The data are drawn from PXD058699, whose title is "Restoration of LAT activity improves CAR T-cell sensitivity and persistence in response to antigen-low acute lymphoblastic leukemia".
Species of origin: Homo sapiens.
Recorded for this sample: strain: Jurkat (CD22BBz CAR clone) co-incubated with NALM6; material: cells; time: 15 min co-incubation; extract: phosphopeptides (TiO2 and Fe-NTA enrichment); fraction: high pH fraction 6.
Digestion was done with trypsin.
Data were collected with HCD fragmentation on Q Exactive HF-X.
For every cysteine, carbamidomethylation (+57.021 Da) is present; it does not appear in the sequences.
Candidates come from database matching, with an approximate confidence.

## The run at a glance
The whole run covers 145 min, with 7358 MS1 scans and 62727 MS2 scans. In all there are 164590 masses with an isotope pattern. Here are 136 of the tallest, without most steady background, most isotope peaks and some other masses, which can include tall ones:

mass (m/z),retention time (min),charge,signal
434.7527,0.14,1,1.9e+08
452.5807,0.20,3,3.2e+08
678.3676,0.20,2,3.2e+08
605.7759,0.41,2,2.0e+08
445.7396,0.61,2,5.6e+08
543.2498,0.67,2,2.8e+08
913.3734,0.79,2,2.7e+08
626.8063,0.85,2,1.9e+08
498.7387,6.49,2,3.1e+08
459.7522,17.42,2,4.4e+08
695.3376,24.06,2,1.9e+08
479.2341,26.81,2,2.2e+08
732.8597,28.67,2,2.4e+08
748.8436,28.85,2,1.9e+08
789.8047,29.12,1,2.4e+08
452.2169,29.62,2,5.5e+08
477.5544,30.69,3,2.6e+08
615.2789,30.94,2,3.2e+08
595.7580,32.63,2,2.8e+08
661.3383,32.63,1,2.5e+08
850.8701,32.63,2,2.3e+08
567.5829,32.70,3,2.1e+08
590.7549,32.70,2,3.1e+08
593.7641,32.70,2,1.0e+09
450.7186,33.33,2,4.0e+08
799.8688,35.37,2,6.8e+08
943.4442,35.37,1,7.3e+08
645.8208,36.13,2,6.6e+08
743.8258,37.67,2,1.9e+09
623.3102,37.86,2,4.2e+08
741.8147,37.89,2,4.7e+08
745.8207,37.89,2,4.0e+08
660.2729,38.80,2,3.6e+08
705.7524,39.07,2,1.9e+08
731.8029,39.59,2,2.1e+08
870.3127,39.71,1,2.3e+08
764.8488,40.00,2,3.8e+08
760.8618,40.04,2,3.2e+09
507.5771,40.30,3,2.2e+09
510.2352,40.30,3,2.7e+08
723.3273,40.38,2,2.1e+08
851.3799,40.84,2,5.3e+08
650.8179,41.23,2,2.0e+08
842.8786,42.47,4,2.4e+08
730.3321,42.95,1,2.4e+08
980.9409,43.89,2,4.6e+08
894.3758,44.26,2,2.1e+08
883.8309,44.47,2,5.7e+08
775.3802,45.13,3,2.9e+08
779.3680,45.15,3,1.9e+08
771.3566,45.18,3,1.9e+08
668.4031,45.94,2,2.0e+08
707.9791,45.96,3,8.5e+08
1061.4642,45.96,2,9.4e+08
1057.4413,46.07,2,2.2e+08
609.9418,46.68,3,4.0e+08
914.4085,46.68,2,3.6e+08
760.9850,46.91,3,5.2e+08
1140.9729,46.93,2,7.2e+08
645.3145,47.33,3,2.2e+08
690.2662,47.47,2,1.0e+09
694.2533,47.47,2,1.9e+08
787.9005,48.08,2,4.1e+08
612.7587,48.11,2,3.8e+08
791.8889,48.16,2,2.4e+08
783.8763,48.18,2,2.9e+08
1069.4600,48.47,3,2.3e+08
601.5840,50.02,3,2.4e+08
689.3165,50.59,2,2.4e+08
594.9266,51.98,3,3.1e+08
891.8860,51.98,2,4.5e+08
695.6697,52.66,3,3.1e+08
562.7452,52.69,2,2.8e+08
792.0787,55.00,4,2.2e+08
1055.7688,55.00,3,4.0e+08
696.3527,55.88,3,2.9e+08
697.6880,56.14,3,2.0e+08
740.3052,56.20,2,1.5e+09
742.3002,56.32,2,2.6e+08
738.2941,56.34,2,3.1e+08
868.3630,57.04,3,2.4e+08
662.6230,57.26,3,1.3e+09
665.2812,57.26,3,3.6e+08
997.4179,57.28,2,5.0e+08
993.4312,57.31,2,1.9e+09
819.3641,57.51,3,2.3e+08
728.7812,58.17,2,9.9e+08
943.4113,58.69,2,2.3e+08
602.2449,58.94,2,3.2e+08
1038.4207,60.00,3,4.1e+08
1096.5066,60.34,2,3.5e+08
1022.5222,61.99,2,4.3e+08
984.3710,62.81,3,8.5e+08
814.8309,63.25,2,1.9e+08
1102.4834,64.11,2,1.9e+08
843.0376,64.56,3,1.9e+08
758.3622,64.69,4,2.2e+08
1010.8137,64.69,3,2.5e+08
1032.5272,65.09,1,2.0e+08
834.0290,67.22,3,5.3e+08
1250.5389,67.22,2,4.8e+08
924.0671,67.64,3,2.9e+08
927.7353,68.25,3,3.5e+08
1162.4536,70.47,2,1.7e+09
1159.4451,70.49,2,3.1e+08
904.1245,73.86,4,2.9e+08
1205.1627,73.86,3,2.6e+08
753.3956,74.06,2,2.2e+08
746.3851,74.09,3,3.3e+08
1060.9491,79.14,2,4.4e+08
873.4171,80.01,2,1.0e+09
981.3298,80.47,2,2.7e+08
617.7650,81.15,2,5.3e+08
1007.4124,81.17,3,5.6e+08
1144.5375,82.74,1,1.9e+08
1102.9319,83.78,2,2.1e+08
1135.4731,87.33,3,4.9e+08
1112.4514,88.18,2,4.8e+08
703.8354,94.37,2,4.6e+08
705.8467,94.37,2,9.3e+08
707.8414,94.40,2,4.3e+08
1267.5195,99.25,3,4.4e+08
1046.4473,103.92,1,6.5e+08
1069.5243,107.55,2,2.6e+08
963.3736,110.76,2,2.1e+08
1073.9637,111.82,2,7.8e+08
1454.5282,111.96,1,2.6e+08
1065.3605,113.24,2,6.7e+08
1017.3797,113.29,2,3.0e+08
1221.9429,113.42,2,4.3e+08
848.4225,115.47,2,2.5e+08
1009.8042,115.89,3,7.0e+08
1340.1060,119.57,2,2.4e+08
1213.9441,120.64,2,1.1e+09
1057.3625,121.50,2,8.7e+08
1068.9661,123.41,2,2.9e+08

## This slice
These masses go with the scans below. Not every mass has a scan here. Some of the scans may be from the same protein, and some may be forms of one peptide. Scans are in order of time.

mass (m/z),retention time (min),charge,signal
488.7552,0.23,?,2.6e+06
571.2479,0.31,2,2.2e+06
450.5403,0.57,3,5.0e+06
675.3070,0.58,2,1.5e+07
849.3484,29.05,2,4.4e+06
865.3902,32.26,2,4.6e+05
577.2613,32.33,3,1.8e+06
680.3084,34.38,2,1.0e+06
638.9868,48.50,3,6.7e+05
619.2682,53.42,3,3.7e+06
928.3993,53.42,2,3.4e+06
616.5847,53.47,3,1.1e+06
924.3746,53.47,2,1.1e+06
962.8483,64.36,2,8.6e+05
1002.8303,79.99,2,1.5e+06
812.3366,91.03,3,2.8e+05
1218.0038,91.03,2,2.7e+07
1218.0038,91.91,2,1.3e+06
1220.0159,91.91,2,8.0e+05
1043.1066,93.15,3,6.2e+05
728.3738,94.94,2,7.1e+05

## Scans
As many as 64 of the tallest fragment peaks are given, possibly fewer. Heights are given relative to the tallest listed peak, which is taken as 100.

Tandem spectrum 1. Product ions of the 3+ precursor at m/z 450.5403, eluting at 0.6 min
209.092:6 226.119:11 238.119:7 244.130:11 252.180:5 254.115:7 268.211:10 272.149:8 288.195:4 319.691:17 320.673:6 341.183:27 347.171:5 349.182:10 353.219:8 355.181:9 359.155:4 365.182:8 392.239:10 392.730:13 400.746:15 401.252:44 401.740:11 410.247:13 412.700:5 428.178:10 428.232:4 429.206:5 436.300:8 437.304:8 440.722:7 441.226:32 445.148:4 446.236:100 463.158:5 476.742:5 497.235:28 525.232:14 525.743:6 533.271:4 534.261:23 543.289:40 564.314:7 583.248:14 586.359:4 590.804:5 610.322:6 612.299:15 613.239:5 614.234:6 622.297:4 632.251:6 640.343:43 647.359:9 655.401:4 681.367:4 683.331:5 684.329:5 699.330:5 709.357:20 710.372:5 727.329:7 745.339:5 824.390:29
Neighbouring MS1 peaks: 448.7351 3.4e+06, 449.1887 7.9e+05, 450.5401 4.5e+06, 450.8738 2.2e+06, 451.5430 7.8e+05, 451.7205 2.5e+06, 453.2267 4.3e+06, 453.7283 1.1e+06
Sequences that fit: {"ALDKDS(ph)PPPSSR": 0.90}
Protein: B-cell lymphoma/leukemia 11B (BCL11B, Q9C0K0)
Fragment matches:
* 446.236 = y4+
* 640.343 = y6+
* 543.289 = y5+
* 824.390 = y8-H3PO4+
* 534.261 = y10-H3PO4++
* 709.357 = b7-H3PO4+
* 612.299 = b6-H3PO4+
* 583.248 = y10++
* 244.130 = int DK
* 349.182 = y3+
* 355.181 = b7-H3PO4++
* 272.149 = y5++
* 320.673 = y6++
* 476.742 = y9-H3PO4++
* 590.804 = y11-H3PO4++
* 429.206 = y4-NH3+
* 412.700 = y8-H3PO4++
* 428.232 = y4-H2O+
* 359.155 = int DKD

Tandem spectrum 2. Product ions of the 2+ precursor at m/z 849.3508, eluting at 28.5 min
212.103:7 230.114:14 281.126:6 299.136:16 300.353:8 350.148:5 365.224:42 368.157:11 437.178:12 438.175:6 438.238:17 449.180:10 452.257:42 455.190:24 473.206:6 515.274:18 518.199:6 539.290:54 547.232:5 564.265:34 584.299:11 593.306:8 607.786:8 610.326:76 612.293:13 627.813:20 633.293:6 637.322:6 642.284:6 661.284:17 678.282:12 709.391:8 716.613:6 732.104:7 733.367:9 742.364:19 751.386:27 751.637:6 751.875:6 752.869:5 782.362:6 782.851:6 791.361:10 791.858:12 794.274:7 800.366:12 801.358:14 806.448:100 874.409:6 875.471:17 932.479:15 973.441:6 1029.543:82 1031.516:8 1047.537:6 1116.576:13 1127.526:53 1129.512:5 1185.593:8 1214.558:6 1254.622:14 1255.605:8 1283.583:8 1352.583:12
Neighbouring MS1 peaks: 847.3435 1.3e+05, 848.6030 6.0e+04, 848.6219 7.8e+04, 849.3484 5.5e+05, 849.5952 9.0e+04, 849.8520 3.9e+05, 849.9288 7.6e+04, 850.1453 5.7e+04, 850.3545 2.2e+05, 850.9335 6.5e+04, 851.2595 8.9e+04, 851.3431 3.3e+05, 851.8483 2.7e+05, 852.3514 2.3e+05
Sequences that fit: {"AASSS(ph)SPGS(ph)PVASSPSR(+6)": 0.55, "AASS(ph)SSPGS(ph)PVASSPSR(+6)": 0.35, "AAS(ph)SSSPGS(ph)PVASSPSR(+6)": 0.05}
The peaks do not settle the modification site.
Protein: Golgi-specific brefeldin A-resistance guanine nucleotide exchange factor 1 (GBF1, Q92538)
Fragment matches, taking the likeliest candidate:
* 806.448 = y8+
* 1029.543 = y11-H3PO4+
* 610.326 = y6+
* 539.290 = y5+
* 1127.526 = y11+
* 452.257 = y4+
* 365.224 = y3+
* 564.265 = y11++
* 515.274 = y11-H3PO4++
* 438.238 = y9-H3PO4++
* 875.471 = y9-H3PO4+
* 299.136 = b4-H2O+
* 230.114 = b3+
* 1116.576 = y12-H3PO4+
* 800.366 = p-H3PO4++
* 709.391 = y7+
* 607.786 = y12++
* 1283.583 = y13-H3PO4+
* 593.306 = y6-NH3+
* 212.103 = b3-H2O+
* 794.274 = b9-H3PO4+
* 973.441 = y9+
* 1214.558 = y12+
* 642.284 = y13-H3PO4++
* 473.206 = b6-H3PO4+
* 518.199 = int PGS(ph)PV

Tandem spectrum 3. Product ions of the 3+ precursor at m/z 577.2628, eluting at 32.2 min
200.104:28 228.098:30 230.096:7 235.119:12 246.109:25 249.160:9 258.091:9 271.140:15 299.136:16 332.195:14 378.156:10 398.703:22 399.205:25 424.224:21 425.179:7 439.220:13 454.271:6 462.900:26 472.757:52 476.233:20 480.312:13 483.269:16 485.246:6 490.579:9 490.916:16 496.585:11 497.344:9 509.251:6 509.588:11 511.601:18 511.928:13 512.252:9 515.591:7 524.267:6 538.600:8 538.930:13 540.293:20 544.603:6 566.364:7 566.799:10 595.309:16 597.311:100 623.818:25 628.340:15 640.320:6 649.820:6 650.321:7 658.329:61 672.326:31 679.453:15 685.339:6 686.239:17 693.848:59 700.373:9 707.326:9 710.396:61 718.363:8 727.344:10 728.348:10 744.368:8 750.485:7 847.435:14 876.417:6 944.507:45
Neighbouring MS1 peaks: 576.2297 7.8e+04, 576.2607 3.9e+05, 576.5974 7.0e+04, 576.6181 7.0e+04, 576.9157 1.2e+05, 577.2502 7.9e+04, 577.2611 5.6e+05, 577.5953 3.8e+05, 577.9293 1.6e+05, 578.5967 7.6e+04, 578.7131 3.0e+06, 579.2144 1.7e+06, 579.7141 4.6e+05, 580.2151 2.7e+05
Sequences that fit: {"SGTAS(ph)GGSTPHLGGPGPGR": 0.99}
Protein: B-cell lymphoma/leukemia 11B (BCL11B, Q9C0K0)
Fragment matches:
* 597.311 = y7+
* 710.396 = y8+
* 658.329 = y15-H3PO4++
* 693.848 = y16-H3PO4++
* 472.757 = y10++
* 944.507 = y10+
* 228.098 = b3-H2O+
* 623.818 = y14++
* 246.109 = b3+
* 540.293 = y6+
* 595.309 = y13++
* 299.136 = b4-H2O+
* 483.269 = y5+
* 235.119 = int PH
* 566.799 = y12++
* 707.326 = y15++
* 744.368 = y17-H3PO4++
* 544.603 = p-H3PO4+++

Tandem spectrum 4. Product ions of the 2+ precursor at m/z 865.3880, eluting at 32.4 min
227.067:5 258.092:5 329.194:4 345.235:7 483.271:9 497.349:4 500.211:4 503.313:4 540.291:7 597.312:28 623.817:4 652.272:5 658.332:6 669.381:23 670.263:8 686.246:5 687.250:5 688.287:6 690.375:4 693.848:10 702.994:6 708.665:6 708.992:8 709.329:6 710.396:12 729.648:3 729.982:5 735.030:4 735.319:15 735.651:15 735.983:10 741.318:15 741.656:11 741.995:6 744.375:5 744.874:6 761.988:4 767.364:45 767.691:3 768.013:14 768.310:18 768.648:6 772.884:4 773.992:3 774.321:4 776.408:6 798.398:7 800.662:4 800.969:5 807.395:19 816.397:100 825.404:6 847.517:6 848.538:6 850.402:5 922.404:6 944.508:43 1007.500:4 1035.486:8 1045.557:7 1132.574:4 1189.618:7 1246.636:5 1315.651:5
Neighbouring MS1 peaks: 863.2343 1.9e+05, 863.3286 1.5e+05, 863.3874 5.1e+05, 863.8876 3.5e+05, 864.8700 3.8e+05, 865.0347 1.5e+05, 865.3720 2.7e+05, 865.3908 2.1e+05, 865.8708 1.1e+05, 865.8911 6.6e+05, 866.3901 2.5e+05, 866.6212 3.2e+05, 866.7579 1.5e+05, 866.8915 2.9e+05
The same neutral mass as scan 3, in a different charge state and at about the same time. Shared peaks include scan 3's y5+, y6+, y7+, y8+, y10+ and y14++.
Sequences that fit: {"SGTAS(ph)GGSTPHLGGPGPGR": 0.99}
Protein: B-cell lymphoma/leukemia 11B (BCL11B, Q9C0K0)
Fragment matches:
* 816.397 = p-H3PO4++
* 944.508 = y10+
* 597.312 = y7+
* 710.396 = y8+
* 693.848 = y16-H3PO4++
* 483.271 = y5+
* 1035.486 = b12-H3PO4+
* 1189.618 = y13+
* 540.291 = y6+
* 1045.557 = y11+
* 744.874 = y17-H3PO4++ isotope
* 922.404 = b11-H3PO4+
* 658.332 = y15-H3PO4++
* 688.287 = b9-H3PO4+
* 744.375 = y17-H3PO4++
* 1246.636 = y14+
* 1315.651 = y15-H3PO4+
* 329.194 = y3+
* 772.884 = y18-H3PO4++
* 623.817 = y14++
* 500.211 = b7-H3PO4+

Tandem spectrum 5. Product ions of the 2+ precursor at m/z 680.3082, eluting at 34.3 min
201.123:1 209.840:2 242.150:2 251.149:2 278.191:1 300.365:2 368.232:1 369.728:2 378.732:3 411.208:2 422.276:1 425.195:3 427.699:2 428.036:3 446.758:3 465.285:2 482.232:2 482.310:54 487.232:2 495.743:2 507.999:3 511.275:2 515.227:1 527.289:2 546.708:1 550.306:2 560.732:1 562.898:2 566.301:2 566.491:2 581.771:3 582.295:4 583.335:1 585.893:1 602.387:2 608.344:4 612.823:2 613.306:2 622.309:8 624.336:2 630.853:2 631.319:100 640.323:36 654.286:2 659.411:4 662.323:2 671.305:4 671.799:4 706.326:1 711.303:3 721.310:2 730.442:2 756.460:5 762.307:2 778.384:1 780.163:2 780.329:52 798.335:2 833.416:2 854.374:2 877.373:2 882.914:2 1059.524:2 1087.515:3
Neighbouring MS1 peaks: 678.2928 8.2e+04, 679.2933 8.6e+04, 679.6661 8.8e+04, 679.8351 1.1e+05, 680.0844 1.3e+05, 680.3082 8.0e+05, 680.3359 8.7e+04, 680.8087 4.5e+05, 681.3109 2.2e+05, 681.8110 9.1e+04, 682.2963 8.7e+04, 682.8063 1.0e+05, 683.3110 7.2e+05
Sequences that fit: {"(pyro)-QEEQRGS(ph)PPLR": 0.99}
Protein: Ganglioside-induced differentiation-associated protein 1 (GDAP1, Q8TB36)
Fragment matches:
* 631.319 = p-H3PO4++
* 482.310 = y4+
* 780.329 = b7-H3PO4+
* 671.799 = p-NH3++
* 608.344 = y6-H3PO4+
* 671.305 = p-H2O++
* 446.758 = y8-H3PO4++
* 711.303 = b6+
* 1087.515 = b10-H3PO4+
* 465.285 = y4-NH3+
* 654.286 = b5+
* 487.232 = y8-NH3++
* 495.743 = y8++
* 877.373 = b8-H3PO4+
* 511.275 = y9-H3PO4++
* 706.326 = y6+
* 368.232 = y3-NH3+

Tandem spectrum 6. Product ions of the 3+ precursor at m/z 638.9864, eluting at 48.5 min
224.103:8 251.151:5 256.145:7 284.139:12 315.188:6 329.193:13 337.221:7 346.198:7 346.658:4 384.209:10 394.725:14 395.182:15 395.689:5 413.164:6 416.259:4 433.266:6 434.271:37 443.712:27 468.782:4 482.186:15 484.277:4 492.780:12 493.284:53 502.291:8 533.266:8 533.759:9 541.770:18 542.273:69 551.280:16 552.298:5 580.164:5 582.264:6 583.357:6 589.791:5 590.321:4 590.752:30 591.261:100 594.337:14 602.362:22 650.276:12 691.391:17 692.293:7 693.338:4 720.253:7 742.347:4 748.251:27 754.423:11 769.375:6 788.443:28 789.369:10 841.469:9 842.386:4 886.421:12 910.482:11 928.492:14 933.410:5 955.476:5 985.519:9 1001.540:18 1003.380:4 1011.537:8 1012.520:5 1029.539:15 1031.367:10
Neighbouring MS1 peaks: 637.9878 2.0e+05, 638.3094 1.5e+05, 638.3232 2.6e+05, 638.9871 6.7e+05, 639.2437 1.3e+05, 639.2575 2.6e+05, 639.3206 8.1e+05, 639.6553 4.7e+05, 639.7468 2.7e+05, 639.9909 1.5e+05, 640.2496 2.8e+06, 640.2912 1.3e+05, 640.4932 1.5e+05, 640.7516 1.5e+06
Sequences that fit: {"LRELAGNSSTPPPVS(ph)PGR": 0.90}
Protein: B-cell lymphoma/leukemia 11B (BCL11B, Q9C0K0)
Fragment matches:
* 788.443 = y8-H3PO4+
* 443.712 = y8++
* 1001.540 = a10+
* 691.391 = y7-H3PO4+
* 1029.539 = b10+
* 395.182 = y7++
* 928.492 = b9+
* 594.337 = y6-H3PO4+
* 394.725 = y8-H3PO4++
* 329.193 = y3+
* 886.421 = y8+
* 754.423 = b7+
* 910.482 = b9-H2O+
* 789.369 = y7+
* 841.469 = b8+
* 1011.537 = b10-H2O+
* 346.198 = y7-H3PO4++
* 583.357 = b5+
* 1012.520 = b10-NH3+
* 346.658 = y6++

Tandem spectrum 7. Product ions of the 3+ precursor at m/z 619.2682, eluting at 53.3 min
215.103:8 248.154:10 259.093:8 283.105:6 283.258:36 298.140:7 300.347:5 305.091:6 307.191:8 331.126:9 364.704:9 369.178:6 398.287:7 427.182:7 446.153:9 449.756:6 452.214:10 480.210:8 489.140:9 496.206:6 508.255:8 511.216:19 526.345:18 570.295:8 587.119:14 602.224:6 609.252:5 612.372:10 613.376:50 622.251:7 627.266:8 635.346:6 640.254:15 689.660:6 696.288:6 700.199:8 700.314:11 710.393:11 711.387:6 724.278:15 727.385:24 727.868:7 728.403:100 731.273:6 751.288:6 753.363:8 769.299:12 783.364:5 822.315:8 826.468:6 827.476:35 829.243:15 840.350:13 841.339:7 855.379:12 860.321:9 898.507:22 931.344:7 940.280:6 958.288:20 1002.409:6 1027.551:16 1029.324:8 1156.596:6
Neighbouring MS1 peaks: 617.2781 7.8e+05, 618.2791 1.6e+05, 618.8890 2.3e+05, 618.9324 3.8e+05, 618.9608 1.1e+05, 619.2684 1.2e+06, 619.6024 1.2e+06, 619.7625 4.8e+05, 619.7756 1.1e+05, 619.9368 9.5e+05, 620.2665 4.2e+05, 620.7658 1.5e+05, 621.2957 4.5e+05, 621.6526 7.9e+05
Sequences that fit: {"SGCS(ph)DLEEAVDSGADK(+4)K(+4)": 0.80, "S(ph)GCSDLEEAVDSGADK(+4)K(+4)": 0.15}
The peaks do not settle the modification site.
Protein: Golgi-specific brefeldin A-resistance guanine nucleotide exchange factor 1 (GBF1, Q92538)
Fragment matches, taking the likeliest candidate:
* 728.403 = y7+
* 613.376 = y6+
* 283.258 = y2+
* 827.476 = y8+
* 898.507 = y9+
* 958.288 = b8+
* 526.345 = y5+
* 1027.551 = y10+
* 829.243 = b7+
* 587.119 = b5+
* 710.393 = y7-H2O+
* 248.154 = int DK(+4)
* 860.321 = b8-H3PO4+
* 364.704 = y7++
* 331.126 = int DSGA
* 489.140 = b5-H3PO4+
* 215.103 = int VD
* 700.199 = b6+
* 259.093 = int EE
* 1029.324 = b9+
* 307.191 = y6++
* 570.295 = y11-NH3++
* 398.287 = y3+
* 931.344 = b9-H3PO4+
* 1156.596 = y11+
* 305.091 = b3+
* 731.273 = b7-H3PO4+
* 940.280 = b8-H2O+
* 602.224 = b6-H3PO4+
* 711.387 = y7-NH3+
* 449.756 = y9++
* 635.346 = y12++

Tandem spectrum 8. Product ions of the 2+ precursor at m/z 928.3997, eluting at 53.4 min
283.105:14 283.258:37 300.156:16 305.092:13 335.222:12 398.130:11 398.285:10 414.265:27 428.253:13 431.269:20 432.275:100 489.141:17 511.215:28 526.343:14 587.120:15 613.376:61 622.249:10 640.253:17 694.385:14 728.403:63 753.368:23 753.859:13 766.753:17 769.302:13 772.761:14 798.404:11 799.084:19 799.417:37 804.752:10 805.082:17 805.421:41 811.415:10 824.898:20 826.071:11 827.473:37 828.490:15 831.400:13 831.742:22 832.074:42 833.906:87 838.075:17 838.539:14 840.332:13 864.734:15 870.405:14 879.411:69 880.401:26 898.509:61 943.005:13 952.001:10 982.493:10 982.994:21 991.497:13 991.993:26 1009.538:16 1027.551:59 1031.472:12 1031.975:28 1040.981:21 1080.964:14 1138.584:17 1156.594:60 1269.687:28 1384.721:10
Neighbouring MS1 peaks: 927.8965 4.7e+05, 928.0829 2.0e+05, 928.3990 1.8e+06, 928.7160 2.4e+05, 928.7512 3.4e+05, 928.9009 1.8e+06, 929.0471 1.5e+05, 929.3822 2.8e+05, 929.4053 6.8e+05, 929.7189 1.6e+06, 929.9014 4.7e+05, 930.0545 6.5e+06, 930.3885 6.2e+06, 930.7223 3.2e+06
Sequences that fit: {"SGCS(ph)DLEEAVDSGADK(+4)K(+4)": 0.95, "S(ph)GCSDLEEAVDSGADK(+4)K(+4)": 0.05}
The peaks do not settle the modification site.
Protein: Golgi-specific brefeldin A-resistance guanine nucleotide exchange factor 1 (GBF1, Q92538)
Fragment matches, taking the likeliest candidate:
* 879.411 = p-H3PO4++
* 728.403 = y7+
* 613.376 = y6+
* 898.509 = y9+
* 1156.594 = y11+
* 1027.551 = y10+
* 283.258 = y2+
* 827.473 = y8+
* 1269.687 = y12+
* 489.141 = b5-H3PO4+
* 1138.584 = y11-H2O+
* 1009.538 = y10-H2O+
* 300.156 = int EAV
* 587.120 = b5+
* 526.343 = y5+
* 305.092 = b3+
* 398.285 = y3+

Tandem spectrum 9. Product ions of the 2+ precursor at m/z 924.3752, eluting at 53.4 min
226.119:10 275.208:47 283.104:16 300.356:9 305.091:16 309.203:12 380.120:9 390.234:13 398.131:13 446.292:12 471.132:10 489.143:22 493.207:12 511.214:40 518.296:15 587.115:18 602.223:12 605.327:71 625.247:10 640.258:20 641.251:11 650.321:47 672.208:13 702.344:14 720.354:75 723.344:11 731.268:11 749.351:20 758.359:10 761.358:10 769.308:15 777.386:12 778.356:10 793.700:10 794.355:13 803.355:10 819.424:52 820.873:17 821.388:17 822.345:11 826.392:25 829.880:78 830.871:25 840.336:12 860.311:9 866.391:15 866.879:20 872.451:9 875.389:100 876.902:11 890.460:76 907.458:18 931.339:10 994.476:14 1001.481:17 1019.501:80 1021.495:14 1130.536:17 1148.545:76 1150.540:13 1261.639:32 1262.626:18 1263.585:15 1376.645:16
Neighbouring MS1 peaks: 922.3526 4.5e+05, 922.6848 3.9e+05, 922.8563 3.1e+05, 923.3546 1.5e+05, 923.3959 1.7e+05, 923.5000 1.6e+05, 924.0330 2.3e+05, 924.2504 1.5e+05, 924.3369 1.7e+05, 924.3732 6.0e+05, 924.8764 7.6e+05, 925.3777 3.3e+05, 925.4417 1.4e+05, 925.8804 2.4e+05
Compared with scan 8, the neutral mass is about 8.05 Da lighter. Recurring here: that scan's b3+ and b5+. Shifted by that mass: scan 8's y2+ to 275.208, y3+ to 390.234, y5+ to 518.296, y6+ to 605.327, y7+ to 720.354.
Sequences that fit: {"SGCS(ph)DLEEAVDSGADKK": 0.99}
Protein: Golgi-specific brefeldin A-resistance guanine nucleotide exchange factor 1 (GBF1, Q92538)
Fragment matches:
* 875.389 = p-H3PO4++
* 1019.501 = y10+
* 1148.545 = y11+
* 890.460 = y9+
* 720.354 = y7+
* 605.327 = y6+
* 819.424 = y8+
* 275.208 = y2+
* 1261.639 = y12+
* 489.143 = b5-H3PO4+
* 587.115 = b5+
* 1130.536 = y11-H2O+
* 1001.481 = y10-H2O+
* 1376.645 = y13+
* 305.091 = b3+
* 518.296 = y5+
* 702.344 = y7-H2O+
* 390.234 = y3+
* 602.223 = b6-H3PO4+
* 731.268 = b7-H3PO4+
* 723.344 = y14-H3PO4++
* 931.339 = b9-H3PO4+
* 803.355 = y15-H3PO4++
* 860.311 = b8-H3PO4+
* 872.451 = y9-H2O+

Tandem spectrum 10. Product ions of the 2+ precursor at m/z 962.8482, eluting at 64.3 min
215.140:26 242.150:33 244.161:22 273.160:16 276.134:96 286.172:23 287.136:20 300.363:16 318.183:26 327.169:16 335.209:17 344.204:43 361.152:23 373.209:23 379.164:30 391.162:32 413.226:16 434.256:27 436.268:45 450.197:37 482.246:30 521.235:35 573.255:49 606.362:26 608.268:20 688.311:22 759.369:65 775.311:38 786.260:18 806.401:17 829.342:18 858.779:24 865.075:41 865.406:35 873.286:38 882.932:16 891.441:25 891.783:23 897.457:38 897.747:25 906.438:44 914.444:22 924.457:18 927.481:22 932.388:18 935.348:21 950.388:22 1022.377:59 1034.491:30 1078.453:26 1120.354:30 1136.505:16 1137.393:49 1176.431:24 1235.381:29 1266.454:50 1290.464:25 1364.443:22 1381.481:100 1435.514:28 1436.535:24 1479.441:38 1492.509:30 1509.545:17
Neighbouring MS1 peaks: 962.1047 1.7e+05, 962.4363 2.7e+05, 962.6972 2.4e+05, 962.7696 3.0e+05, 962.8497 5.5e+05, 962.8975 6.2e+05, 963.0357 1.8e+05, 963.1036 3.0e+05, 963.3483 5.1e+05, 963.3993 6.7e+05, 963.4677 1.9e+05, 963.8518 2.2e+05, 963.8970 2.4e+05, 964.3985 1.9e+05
Sequences that fit: {"GLFQDEDSCSDCS(ph)YR(+6)": 0.99}
Protein: SHC SH2 domain-binding protein 1 (SHCBP1, Q8NEM2)
Fragment matches:
* 1381.481 = y11-H3PO4+
* 1022.377 = y8-H3PO4+
* 1266.454 = y10-H3PO4+
* 1137.393 = y9-H3PO4+
* 573.255 = y4-H3PO4+
* 344.204 = y2+
* 873.286 = y6+
* 1479.441 = y11+
* 775.311 = y6-H3PO4+
* 391.162 = int FQD
* 1120.354 = y8+
* 1235.381 = y9+
* 318.183 = b3+
* 1364.443 = y10+
* 935.348 = y7-H3PO4+
* 786.260 = y5+
* 1509.545 = y12-H3PO4+
* 413.226 = y3-H3PO4+

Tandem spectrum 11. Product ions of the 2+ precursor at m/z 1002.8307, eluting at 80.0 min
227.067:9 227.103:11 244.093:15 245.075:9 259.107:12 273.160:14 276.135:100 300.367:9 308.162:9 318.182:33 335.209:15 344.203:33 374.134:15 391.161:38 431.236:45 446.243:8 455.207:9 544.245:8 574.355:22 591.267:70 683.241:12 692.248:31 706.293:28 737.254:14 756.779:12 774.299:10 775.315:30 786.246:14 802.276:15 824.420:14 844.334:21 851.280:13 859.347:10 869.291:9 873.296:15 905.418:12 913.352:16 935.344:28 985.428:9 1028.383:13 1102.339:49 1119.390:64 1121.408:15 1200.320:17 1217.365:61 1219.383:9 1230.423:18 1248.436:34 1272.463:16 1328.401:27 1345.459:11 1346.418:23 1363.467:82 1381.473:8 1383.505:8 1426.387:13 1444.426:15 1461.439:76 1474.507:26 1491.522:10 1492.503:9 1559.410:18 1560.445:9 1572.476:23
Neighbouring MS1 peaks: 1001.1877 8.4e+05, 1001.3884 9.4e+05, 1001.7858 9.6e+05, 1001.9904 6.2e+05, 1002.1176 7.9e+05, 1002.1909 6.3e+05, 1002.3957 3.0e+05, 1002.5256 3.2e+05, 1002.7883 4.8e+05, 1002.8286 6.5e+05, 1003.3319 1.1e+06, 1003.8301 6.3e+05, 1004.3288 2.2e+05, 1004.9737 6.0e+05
Relative to scan 10, this peptide measures about 79.96 Da heavier. The peaks in common include that scan's b3+, y2+ and y6+. Moved by the same mass: scan 10's y8+ to 1200.320, y11+ to 1559.410.
Sequences that fit: {"GLFQDEDS(ph)CS(ph)DCSYR(+6)": 0.99}
Protein: SHC SH2 domain-binding protein 1 (SHCBP1, Q8NEM2)
Fragment matches:
* 1461.439 = y11-H3PO4+
* 591.267 = y4+
* 1217.365 = y9-H3PO4+
* 1102.339 = y8-H3PO4+
* 431.236 = y3+
* 391.161 = int FQD
* 344.203 = y2+
* 318.182 = b3+
* 775.315 = y6-H3PO4+
* 706.293 = y5+
* 935.344 = y7-H3PO4+
* 1346.418 = y10-H3PO4+
* 1559.410 = y11+
* 1200.320 = y8+
* 873.296 = y6+
* 1426.387 = y10-H2O+
* 446.243 = b4+
* 544.245 = b5-NH3+

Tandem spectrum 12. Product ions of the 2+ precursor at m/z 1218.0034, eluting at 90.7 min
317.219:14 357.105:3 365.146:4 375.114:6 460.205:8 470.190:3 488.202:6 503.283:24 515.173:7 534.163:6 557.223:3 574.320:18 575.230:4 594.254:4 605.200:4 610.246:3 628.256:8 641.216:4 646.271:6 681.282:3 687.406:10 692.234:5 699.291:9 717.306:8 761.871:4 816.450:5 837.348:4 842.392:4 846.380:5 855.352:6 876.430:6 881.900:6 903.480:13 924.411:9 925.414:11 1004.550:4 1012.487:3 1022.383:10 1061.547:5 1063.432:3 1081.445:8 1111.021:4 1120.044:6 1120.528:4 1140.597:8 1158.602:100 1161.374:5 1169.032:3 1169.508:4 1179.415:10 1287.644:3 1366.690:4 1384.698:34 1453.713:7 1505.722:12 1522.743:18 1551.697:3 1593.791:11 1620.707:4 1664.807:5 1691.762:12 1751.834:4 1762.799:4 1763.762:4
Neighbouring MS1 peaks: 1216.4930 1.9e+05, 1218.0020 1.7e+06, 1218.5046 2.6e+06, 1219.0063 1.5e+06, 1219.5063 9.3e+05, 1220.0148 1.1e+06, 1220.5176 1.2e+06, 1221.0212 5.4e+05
Sequences that fit: {"SDDGLSAAS(ph)S(ph)PEPGTSELAGEGLK": 0.99}
Protein: B-cell lymphoma/leukemia 11B (BCL11B, Q9C0K0)
Fragment matches:
* 1158.602 = y12+
* 1384.698 = y14+
* 503.283 = y5+
* 574.320 = y6+
* 317.219 = y3+
* 903.480 = y9+
* 1691.762 = y17-H3PO4+
* 925.414 = y19-H3PO4++
* 687.406 = y7+
* 1179.415 = b12-H3PO4+
* 699.291 = b8-H2O+
* 628.256 = b7-H2O+
* 717.306 = b8+
* 1140.597 = y12-H2O+
* 460.205 = a5+
* 1453.713 = y15-H3PO4+
* 646.271 = b7+
* 375.114 = b4+
* 881.900 = y18-H3PO4++
* 488.202 = b5+
* 816.450 = y8+
* 846.380 = y17-H3PO4++
* 1061.547 = y11+
* 1620.707 = y16-H3PO4+
* 575.230 = b6+
* 1762.799 = y18-H3PO4+
* 1366.690 = y14-H2O+
* 557.223 = b6-H2O+
* 470.190 = b5-H2O+
* 1287.644 = y13+
* 357.105 = b4-H2O+
* 1551.697 = y15+

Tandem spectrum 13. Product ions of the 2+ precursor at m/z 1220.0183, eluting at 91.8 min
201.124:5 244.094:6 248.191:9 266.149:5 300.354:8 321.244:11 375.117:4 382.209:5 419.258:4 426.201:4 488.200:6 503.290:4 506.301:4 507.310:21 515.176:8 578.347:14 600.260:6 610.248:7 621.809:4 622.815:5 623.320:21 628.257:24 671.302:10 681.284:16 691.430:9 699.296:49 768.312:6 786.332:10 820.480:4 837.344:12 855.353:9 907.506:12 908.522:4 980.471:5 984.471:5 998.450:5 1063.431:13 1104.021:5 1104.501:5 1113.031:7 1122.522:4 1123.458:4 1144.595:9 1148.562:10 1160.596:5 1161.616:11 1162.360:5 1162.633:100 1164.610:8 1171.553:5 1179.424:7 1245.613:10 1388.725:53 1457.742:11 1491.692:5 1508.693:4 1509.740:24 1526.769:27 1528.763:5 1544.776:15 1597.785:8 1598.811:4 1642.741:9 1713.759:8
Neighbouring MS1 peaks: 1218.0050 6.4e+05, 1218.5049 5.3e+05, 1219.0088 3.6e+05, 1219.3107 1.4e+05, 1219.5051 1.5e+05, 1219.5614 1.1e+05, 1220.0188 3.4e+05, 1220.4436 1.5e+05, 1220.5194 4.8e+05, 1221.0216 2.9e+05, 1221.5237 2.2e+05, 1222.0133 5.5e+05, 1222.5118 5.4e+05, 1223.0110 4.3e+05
Compared with scan 12, this peptide measures about 4.03 Da heavier. The peaks in common include scan 12's b4+ and b5+. Shifted by that mass: that scan's y3+ to 321.244, y5+ to 507.310, y6+ to 578.347, y7+ to 691.430, y8+ to 820.480.
Sequences that fit: {"SDDGLS(ph)AASS(ph)PEPGTSELAGEGLK(+4)": 0.95}
Protein: B-cell lymphoma/leukemia 11B (BCL11B, Q9C0K0)
Fragment matches:
* 1162.633 = y12+
* 1388.725 = y14+
* 699.296 = b8-H3PO4+
* 628.257 = b7-H3PO4+
* 507.310 = y5+
* 1544.776 = y16-H3PO4+
* 578.347 = y6+
* 907.506 = y9+
* 1457.742 = y15-H3PO4+
* 321.244 = y3+
* 786.332 = b9-H3PO4+
* 1642.741 = y16+
* 691.430 = y7+
* 1179.424 = b12-H3PO4+
* 244.094 = int GEG
* 488.200 = b5+
* 820.480 = y8+
* 375.117 = b4+

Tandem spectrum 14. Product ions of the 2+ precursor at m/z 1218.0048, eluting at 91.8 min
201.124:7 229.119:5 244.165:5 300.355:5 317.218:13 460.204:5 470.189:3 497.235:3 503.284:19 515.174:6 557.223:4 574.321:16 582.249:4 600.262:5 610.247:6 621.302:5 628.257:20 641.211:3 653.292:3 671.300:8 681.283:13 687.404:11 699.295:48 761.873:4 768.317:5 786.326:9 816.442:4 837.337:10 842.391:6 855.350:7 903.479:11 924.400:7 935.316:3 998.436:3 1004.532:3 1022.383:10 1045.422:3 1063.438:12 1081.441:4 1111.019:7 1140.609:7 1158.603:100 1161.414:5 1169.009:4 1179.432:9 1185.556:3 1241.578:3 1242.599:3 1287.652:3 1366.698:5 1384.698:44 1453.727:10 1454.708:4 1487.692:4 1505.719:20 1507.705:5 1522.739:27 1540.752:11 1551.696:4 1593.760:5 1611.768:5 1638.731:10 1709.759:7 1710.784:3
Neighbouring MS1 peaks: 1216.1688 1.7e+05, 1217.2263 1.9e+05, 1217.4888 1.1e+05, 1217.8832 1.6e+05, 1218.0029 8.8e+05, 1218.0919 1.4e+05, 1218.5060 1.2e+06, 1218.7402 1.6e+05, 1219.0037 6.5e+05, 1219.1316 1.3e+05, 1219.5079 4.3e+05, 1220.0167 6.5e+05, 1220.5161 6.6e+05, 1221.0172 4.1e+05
The same precursor as scan 12. A modification may sit on another residue here, which would move the fragments between the two sites. Shared peaks include scan 12's y6+, y7+, y8+, y9+, y12+, y13+, y14+ and y15+.
Sequences that fit: {"S(ph)DDGLSAASS(ph)PEPGTSELAGEGLK": 0.85, "SDDGLS(ph)AASS(ph)PEPGTSELAGEGLK": 0.10}
The peaks do not settle the modification site.
Protein: B-cell lymphoma/leukemia 11B (BCL11B, Q9C0K0)
Fragment matches, taking the likeliest candidate:
* 1158.603 = y12+
* 699.295 = b8-H3PO4+
* 1384.698 = y14+
* 628.257 = b7-H3PO4+
* 503.284 = y5+
* 574.321 = y6+
* 317.218 = y3+
* 903.479 = y9+
* 687.404 = y7+
* 1540.752 = y16-H3PO4+
* 1638.731 = y16+
* 1453.727 = y15-H3PO4+
* 786.326 = b9-H3PO4+
* 1179.432 = b12-H3PO4+
* 1709.759 = y17+
* 201.124 = int LS
* 1366.698 = y14-H2O+
* 1551.696 = y15+
* 816.442 = y8+
* 1169.009 = p-H3PO4++
* 557.223 = b6-H3PO4+
* 470.189 = b5-H3PO4+
* 1004.532 = y10+
* 1287.652 = y13+

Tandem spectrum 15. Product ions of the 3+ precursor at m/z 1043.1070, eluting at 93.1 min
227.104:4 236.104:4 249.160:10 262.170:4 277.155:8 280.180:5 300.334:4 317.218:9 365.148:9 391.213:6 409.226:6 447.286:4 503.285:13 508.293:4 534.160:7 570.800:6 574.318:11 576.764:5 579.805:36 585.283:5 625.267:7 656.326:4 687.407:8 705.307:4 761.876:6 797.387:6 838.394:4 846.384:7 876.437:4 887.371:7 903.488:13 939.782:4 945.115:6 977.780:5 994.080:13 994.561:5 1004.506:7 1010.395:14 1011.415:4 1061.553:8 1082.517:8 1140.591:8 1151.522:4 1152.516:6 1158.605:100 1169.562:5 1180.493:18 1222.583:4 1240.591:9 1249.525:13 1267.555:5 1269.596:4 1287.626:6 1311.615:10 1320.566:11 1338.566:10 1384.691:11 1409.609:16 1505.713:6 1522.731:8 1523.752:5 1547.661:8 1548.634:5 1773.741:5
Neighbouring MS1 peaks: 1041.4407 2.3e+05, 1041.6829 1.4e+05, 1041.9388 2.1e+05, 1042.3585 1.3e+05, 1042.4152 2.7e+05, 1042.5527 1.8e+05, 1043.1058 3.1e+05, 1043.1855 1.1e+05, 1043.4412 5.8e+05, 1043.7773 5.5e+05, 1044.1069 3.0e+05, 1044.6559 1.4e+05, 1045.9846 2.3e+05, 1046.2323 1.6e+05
Relative to scan 14, this peptide measures about 692.30 Da heavier. Shared peaks include that scan's y3+, y5+, y6+, y7+, y9+, y12+, y13+ and y14+.
Sequences that fit: {"AGS(ph)LAGRSDDGLSAAS(ph)S(ph)PEPGTSELAGEGLK": 0.65, "AGSLAGRS(ph)DDGLSAAS(ph)S(ph)PEPGTSELAGEGLK": 0.25}
The peaks do not settle the modification site.
Protein: B-cell lymphoma/leukemia 11B (BCL11B, Q9C0K0)
Fragment matches, taking the likeliest candidate:
* 1158.605 = y12+
* 579.805 = y12++
* 1180.493 = b12+
* 1409.609 = b15+
* 1010.395 = b10+
* 503.285 = y5+
* 903.488 = y9+
* 1249.525 = b13-H2O+
* 574.318 = y6+
* 1384.691 = y14+
* 1320.566 = b14-H2O+
* 1311.615 = b15-H3PO4+
* 1338.566 = b14+
* 317.218 = y3+
* 1240.591 = b14-H3PO4+
* 687.407 = y7+
* 1140.591 = y12-H2O+
* 1061.553 = y11+
* 1082.517 = b12-H3PO4+
* 625.267 = b13-H2O++
* 846.384 = y17-H3PO4++
* 1004.506 = y10+
* 797.387 = b9-H3PO4+
* 570.800 = y12-H2O++
* 1287.626 = y13+
* 585.283 = b13-H3PO4++
* 1169.562 = b13-H3PO4+
* 1267.555 = b13+
* 227.104 = int PE
* 656.326 = b15-H3PO4++
* 705.307 = b15++

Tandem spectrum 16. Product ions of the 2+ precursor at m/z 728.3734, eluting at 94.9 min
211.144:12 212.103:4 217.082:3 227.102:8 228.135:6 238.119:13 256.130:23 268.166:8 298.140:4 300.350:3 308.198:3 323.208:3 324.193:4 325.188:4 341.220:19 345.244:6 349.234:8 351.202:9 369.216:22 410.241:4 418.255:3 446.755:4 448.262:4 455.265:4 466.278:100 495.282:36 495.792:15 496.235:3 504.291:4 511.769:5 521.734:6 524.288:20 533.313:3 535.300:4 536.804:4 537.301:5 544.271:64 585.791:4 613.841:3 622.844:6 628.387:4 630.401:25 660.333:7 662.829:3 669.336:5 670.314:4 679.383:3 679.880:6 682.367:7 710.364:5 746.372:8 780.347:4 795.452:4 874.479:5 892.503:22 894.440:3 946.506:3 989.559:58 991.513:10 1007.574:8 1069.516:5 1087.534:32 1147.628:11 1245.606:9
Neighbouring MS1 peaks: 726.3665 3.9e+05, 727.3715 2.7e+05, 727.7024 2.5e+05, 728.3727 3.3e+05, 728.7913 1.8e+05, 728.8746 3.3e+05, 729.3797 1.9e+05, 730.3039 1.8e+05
Sequences that fit: {"LPGTPPLFS(ph)PPPR": 0.99}
Protein: B-cell lymphoma/leukemia 11B (BCL11B, Q9C0K0)
Fragment matches:
* 466.278 = y4+
* 544.271 = y9++
* 989.559 = b10-H3PO4+
* 495.282 = y9-H3PO4++
* 1087.534 = b10+
* 256.130 = int PGT
* 892.503 = b9-H3PO4+
* 369.216 = b4+
* 341.220 = a4+
* 238.119 = int PGT-H2O
* 211.144 = b2+
* 1147.628 = y11-H3PO4+
* 351.202 = b4-H2O+
* 1245.606 = y11+
* 268.166 = b3+
* 682.367 = y6-H3PO4+
* 622.844 = y12-H3PO4++
* 679.880 = p-H3PO4++ isotope
* 1069.516 = b10-H2O+
* 795.452 = y7-H3PO4+
* 446.755 = y8-H3PO4++
* 780.347 = y6+
* 535.300 = y5-H3PO4+
* 585.791 = y10-H2O++
* 448.262 = b5-H2O+
* 455.265 = int PPLF
* 679.383 = p-H3PO4++
* 308.198 = int PPL
* 662.829 = y12-H2O++

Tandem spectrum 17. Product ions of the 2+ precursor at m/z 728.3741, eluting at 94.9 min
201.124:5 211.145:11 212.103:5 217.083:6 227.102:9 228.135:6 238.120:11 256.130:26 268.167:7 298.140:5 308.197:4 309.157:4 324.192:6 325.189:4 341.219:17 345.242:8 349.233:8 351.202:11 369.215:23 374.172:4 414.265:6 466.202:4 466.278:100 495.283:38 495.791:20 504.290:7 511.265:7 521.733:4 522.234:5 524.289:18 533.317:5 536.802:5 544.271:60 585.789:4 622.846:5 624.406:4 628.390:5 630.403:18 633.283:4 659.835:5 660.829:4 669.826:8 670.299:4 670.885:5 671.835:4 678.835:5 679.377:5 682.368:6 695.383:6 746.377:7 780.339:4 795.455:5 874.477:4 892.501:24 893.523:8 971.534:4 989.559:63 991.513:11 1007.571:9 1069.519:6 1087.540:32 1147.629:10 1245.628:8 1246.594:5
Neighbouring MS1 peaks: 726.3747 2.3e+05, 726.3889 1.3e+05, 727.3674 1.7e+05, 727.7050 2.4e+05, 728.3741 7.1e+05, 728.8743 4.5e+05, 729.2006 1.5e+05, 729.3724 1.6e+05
Same precursor as scan 16 and at about the same time. Shared peaks include that scan's b2+, b3+, b4+, b10+, y4+, y6+ and y9++.
Sequences that fit: {"LPGTPPLFS(ph)PPPR": 0.99}
Protein: B-cell lymphoma/leukemia 11B (BCL11B, Q9C0K0)
Fragment matches:
* 466.278 = y4+
* 989.559 = b10-H3PO4+
* 544.271 = y9++
* 495.283 = y9-H3PO4++
* 1087.540 = b10+
* 256.130 = int PGT
* 892.501 = b9-H3PO4+
* 369.215 = b4+
* 341.219 = a4+
* 238.120 = int PGT-H2O
* 211.145 = b2+
* 351.202 = b4-H2O+
* 1147.629 = y11-H3PO4+
* 268.167 = b3+
* 682.368 = y6-H3PO4+
* 1069.519 = b10-H2O+
* 622.846 = y12-H3PO4++
* 795.455 = y7-H3PO4+
* 308.197 = int PPL
* 585.789 = y10-H2O++
* 780.339 = y6+
* 633.283 = y5+
* 671.835 = y12++

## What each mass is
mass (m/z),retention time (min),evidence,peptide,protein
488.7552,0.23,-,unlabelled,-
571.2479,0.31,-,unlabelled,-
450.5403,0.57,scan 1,ALDKDS(ph)PPPSSR,BCL11B
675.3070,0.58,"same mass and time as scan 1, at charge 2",ALDKDS(ph)PPPSSR,BCL11B
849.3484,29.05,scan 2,AASSS(ph)SPGS(ph)PVASSPSR(+6) (site uncertain),GBF1
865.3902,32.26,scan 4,SGTAS(ph)GGSTPHLGGPGPGR,BCL11B
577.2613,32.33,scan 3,SGTAS(ph)GGSTPHLGGPGPGR,BCL11B
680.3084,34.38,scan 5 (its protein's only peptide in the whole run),(pyro)-QEEQRGS(ph)PPLR,GDAP1 (rests on one peptide)
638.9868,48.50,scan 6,LRELAGNSSTPPPVS(ph)PGR,BCL11B
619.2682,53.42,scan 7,SGCS(ph)DLEEAVDSGADK(+4)K(+4) (site uncertain),GBF1
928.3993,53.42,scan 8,SGCS(ph)DLEEAVDSGADK(+4)K(+4) (site uncertain),GBF1
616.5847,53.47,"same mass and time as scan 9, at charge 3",SGCS(ph)DLEEAVDSGADKK,GBF1
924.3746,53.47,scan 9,SGCS(ph)DLEEAVDSGADKK,GBF1
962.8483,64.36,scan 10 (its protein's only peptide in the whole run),GLFQDEDSCSDCS(ph)YR(+6),SHCBP1 (rests on one peptide)
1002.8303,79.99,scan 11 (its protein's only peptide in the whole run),GLFQDEDS(ph)CS(ph)DCSYR(+6),SHCBP1 (rests on one peptide)
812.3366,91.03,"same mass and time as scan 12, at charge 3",SDDGLSAAS(ph)S(ph)PEPGTSELAGEGLK,BCL11B
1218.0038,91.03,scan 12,SDDGLSAAS(ph)S(ph)PEPGTSELAGEGLK,BCL11B
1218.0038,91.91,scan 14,S(ph)DDGLSAASS(ph)PEPGTSELAGEGLK (site uncertain),BCL11B
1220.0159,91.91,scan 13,SDDGLS(ph)AASS(ph)PEPGTSELAGEGLK(+4),BCL11B
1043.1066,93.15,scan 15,AGS(ph)LAGRSDDGLSAAS(ph)S(ph)PEPGTSELAGEGLK (site uncertain),BCL11B
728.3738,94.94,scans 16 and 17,LPGTPPLFS(ph)PPPR,BCL11B

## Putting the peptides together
- Scans 1, 3, 4, 6, 12, 13, 14, 15, 16 and 17: 6 peptides of B-cell lymphoma/leukemia 11B (BCL11B, Q9C0K0). These scans cover residues 92-103, 310-322, 367-384, 481-511 and 768-786 of its 894 residues.
- Scans 2, 7, 8 and 9: 2 peptides of Golgi-specific brefeldin A-resistance guanine nucleotide exchange factor 1 (GBF1, Q92538). These scans cover residues 660-676 and 1777-1793 of its 1860 residues.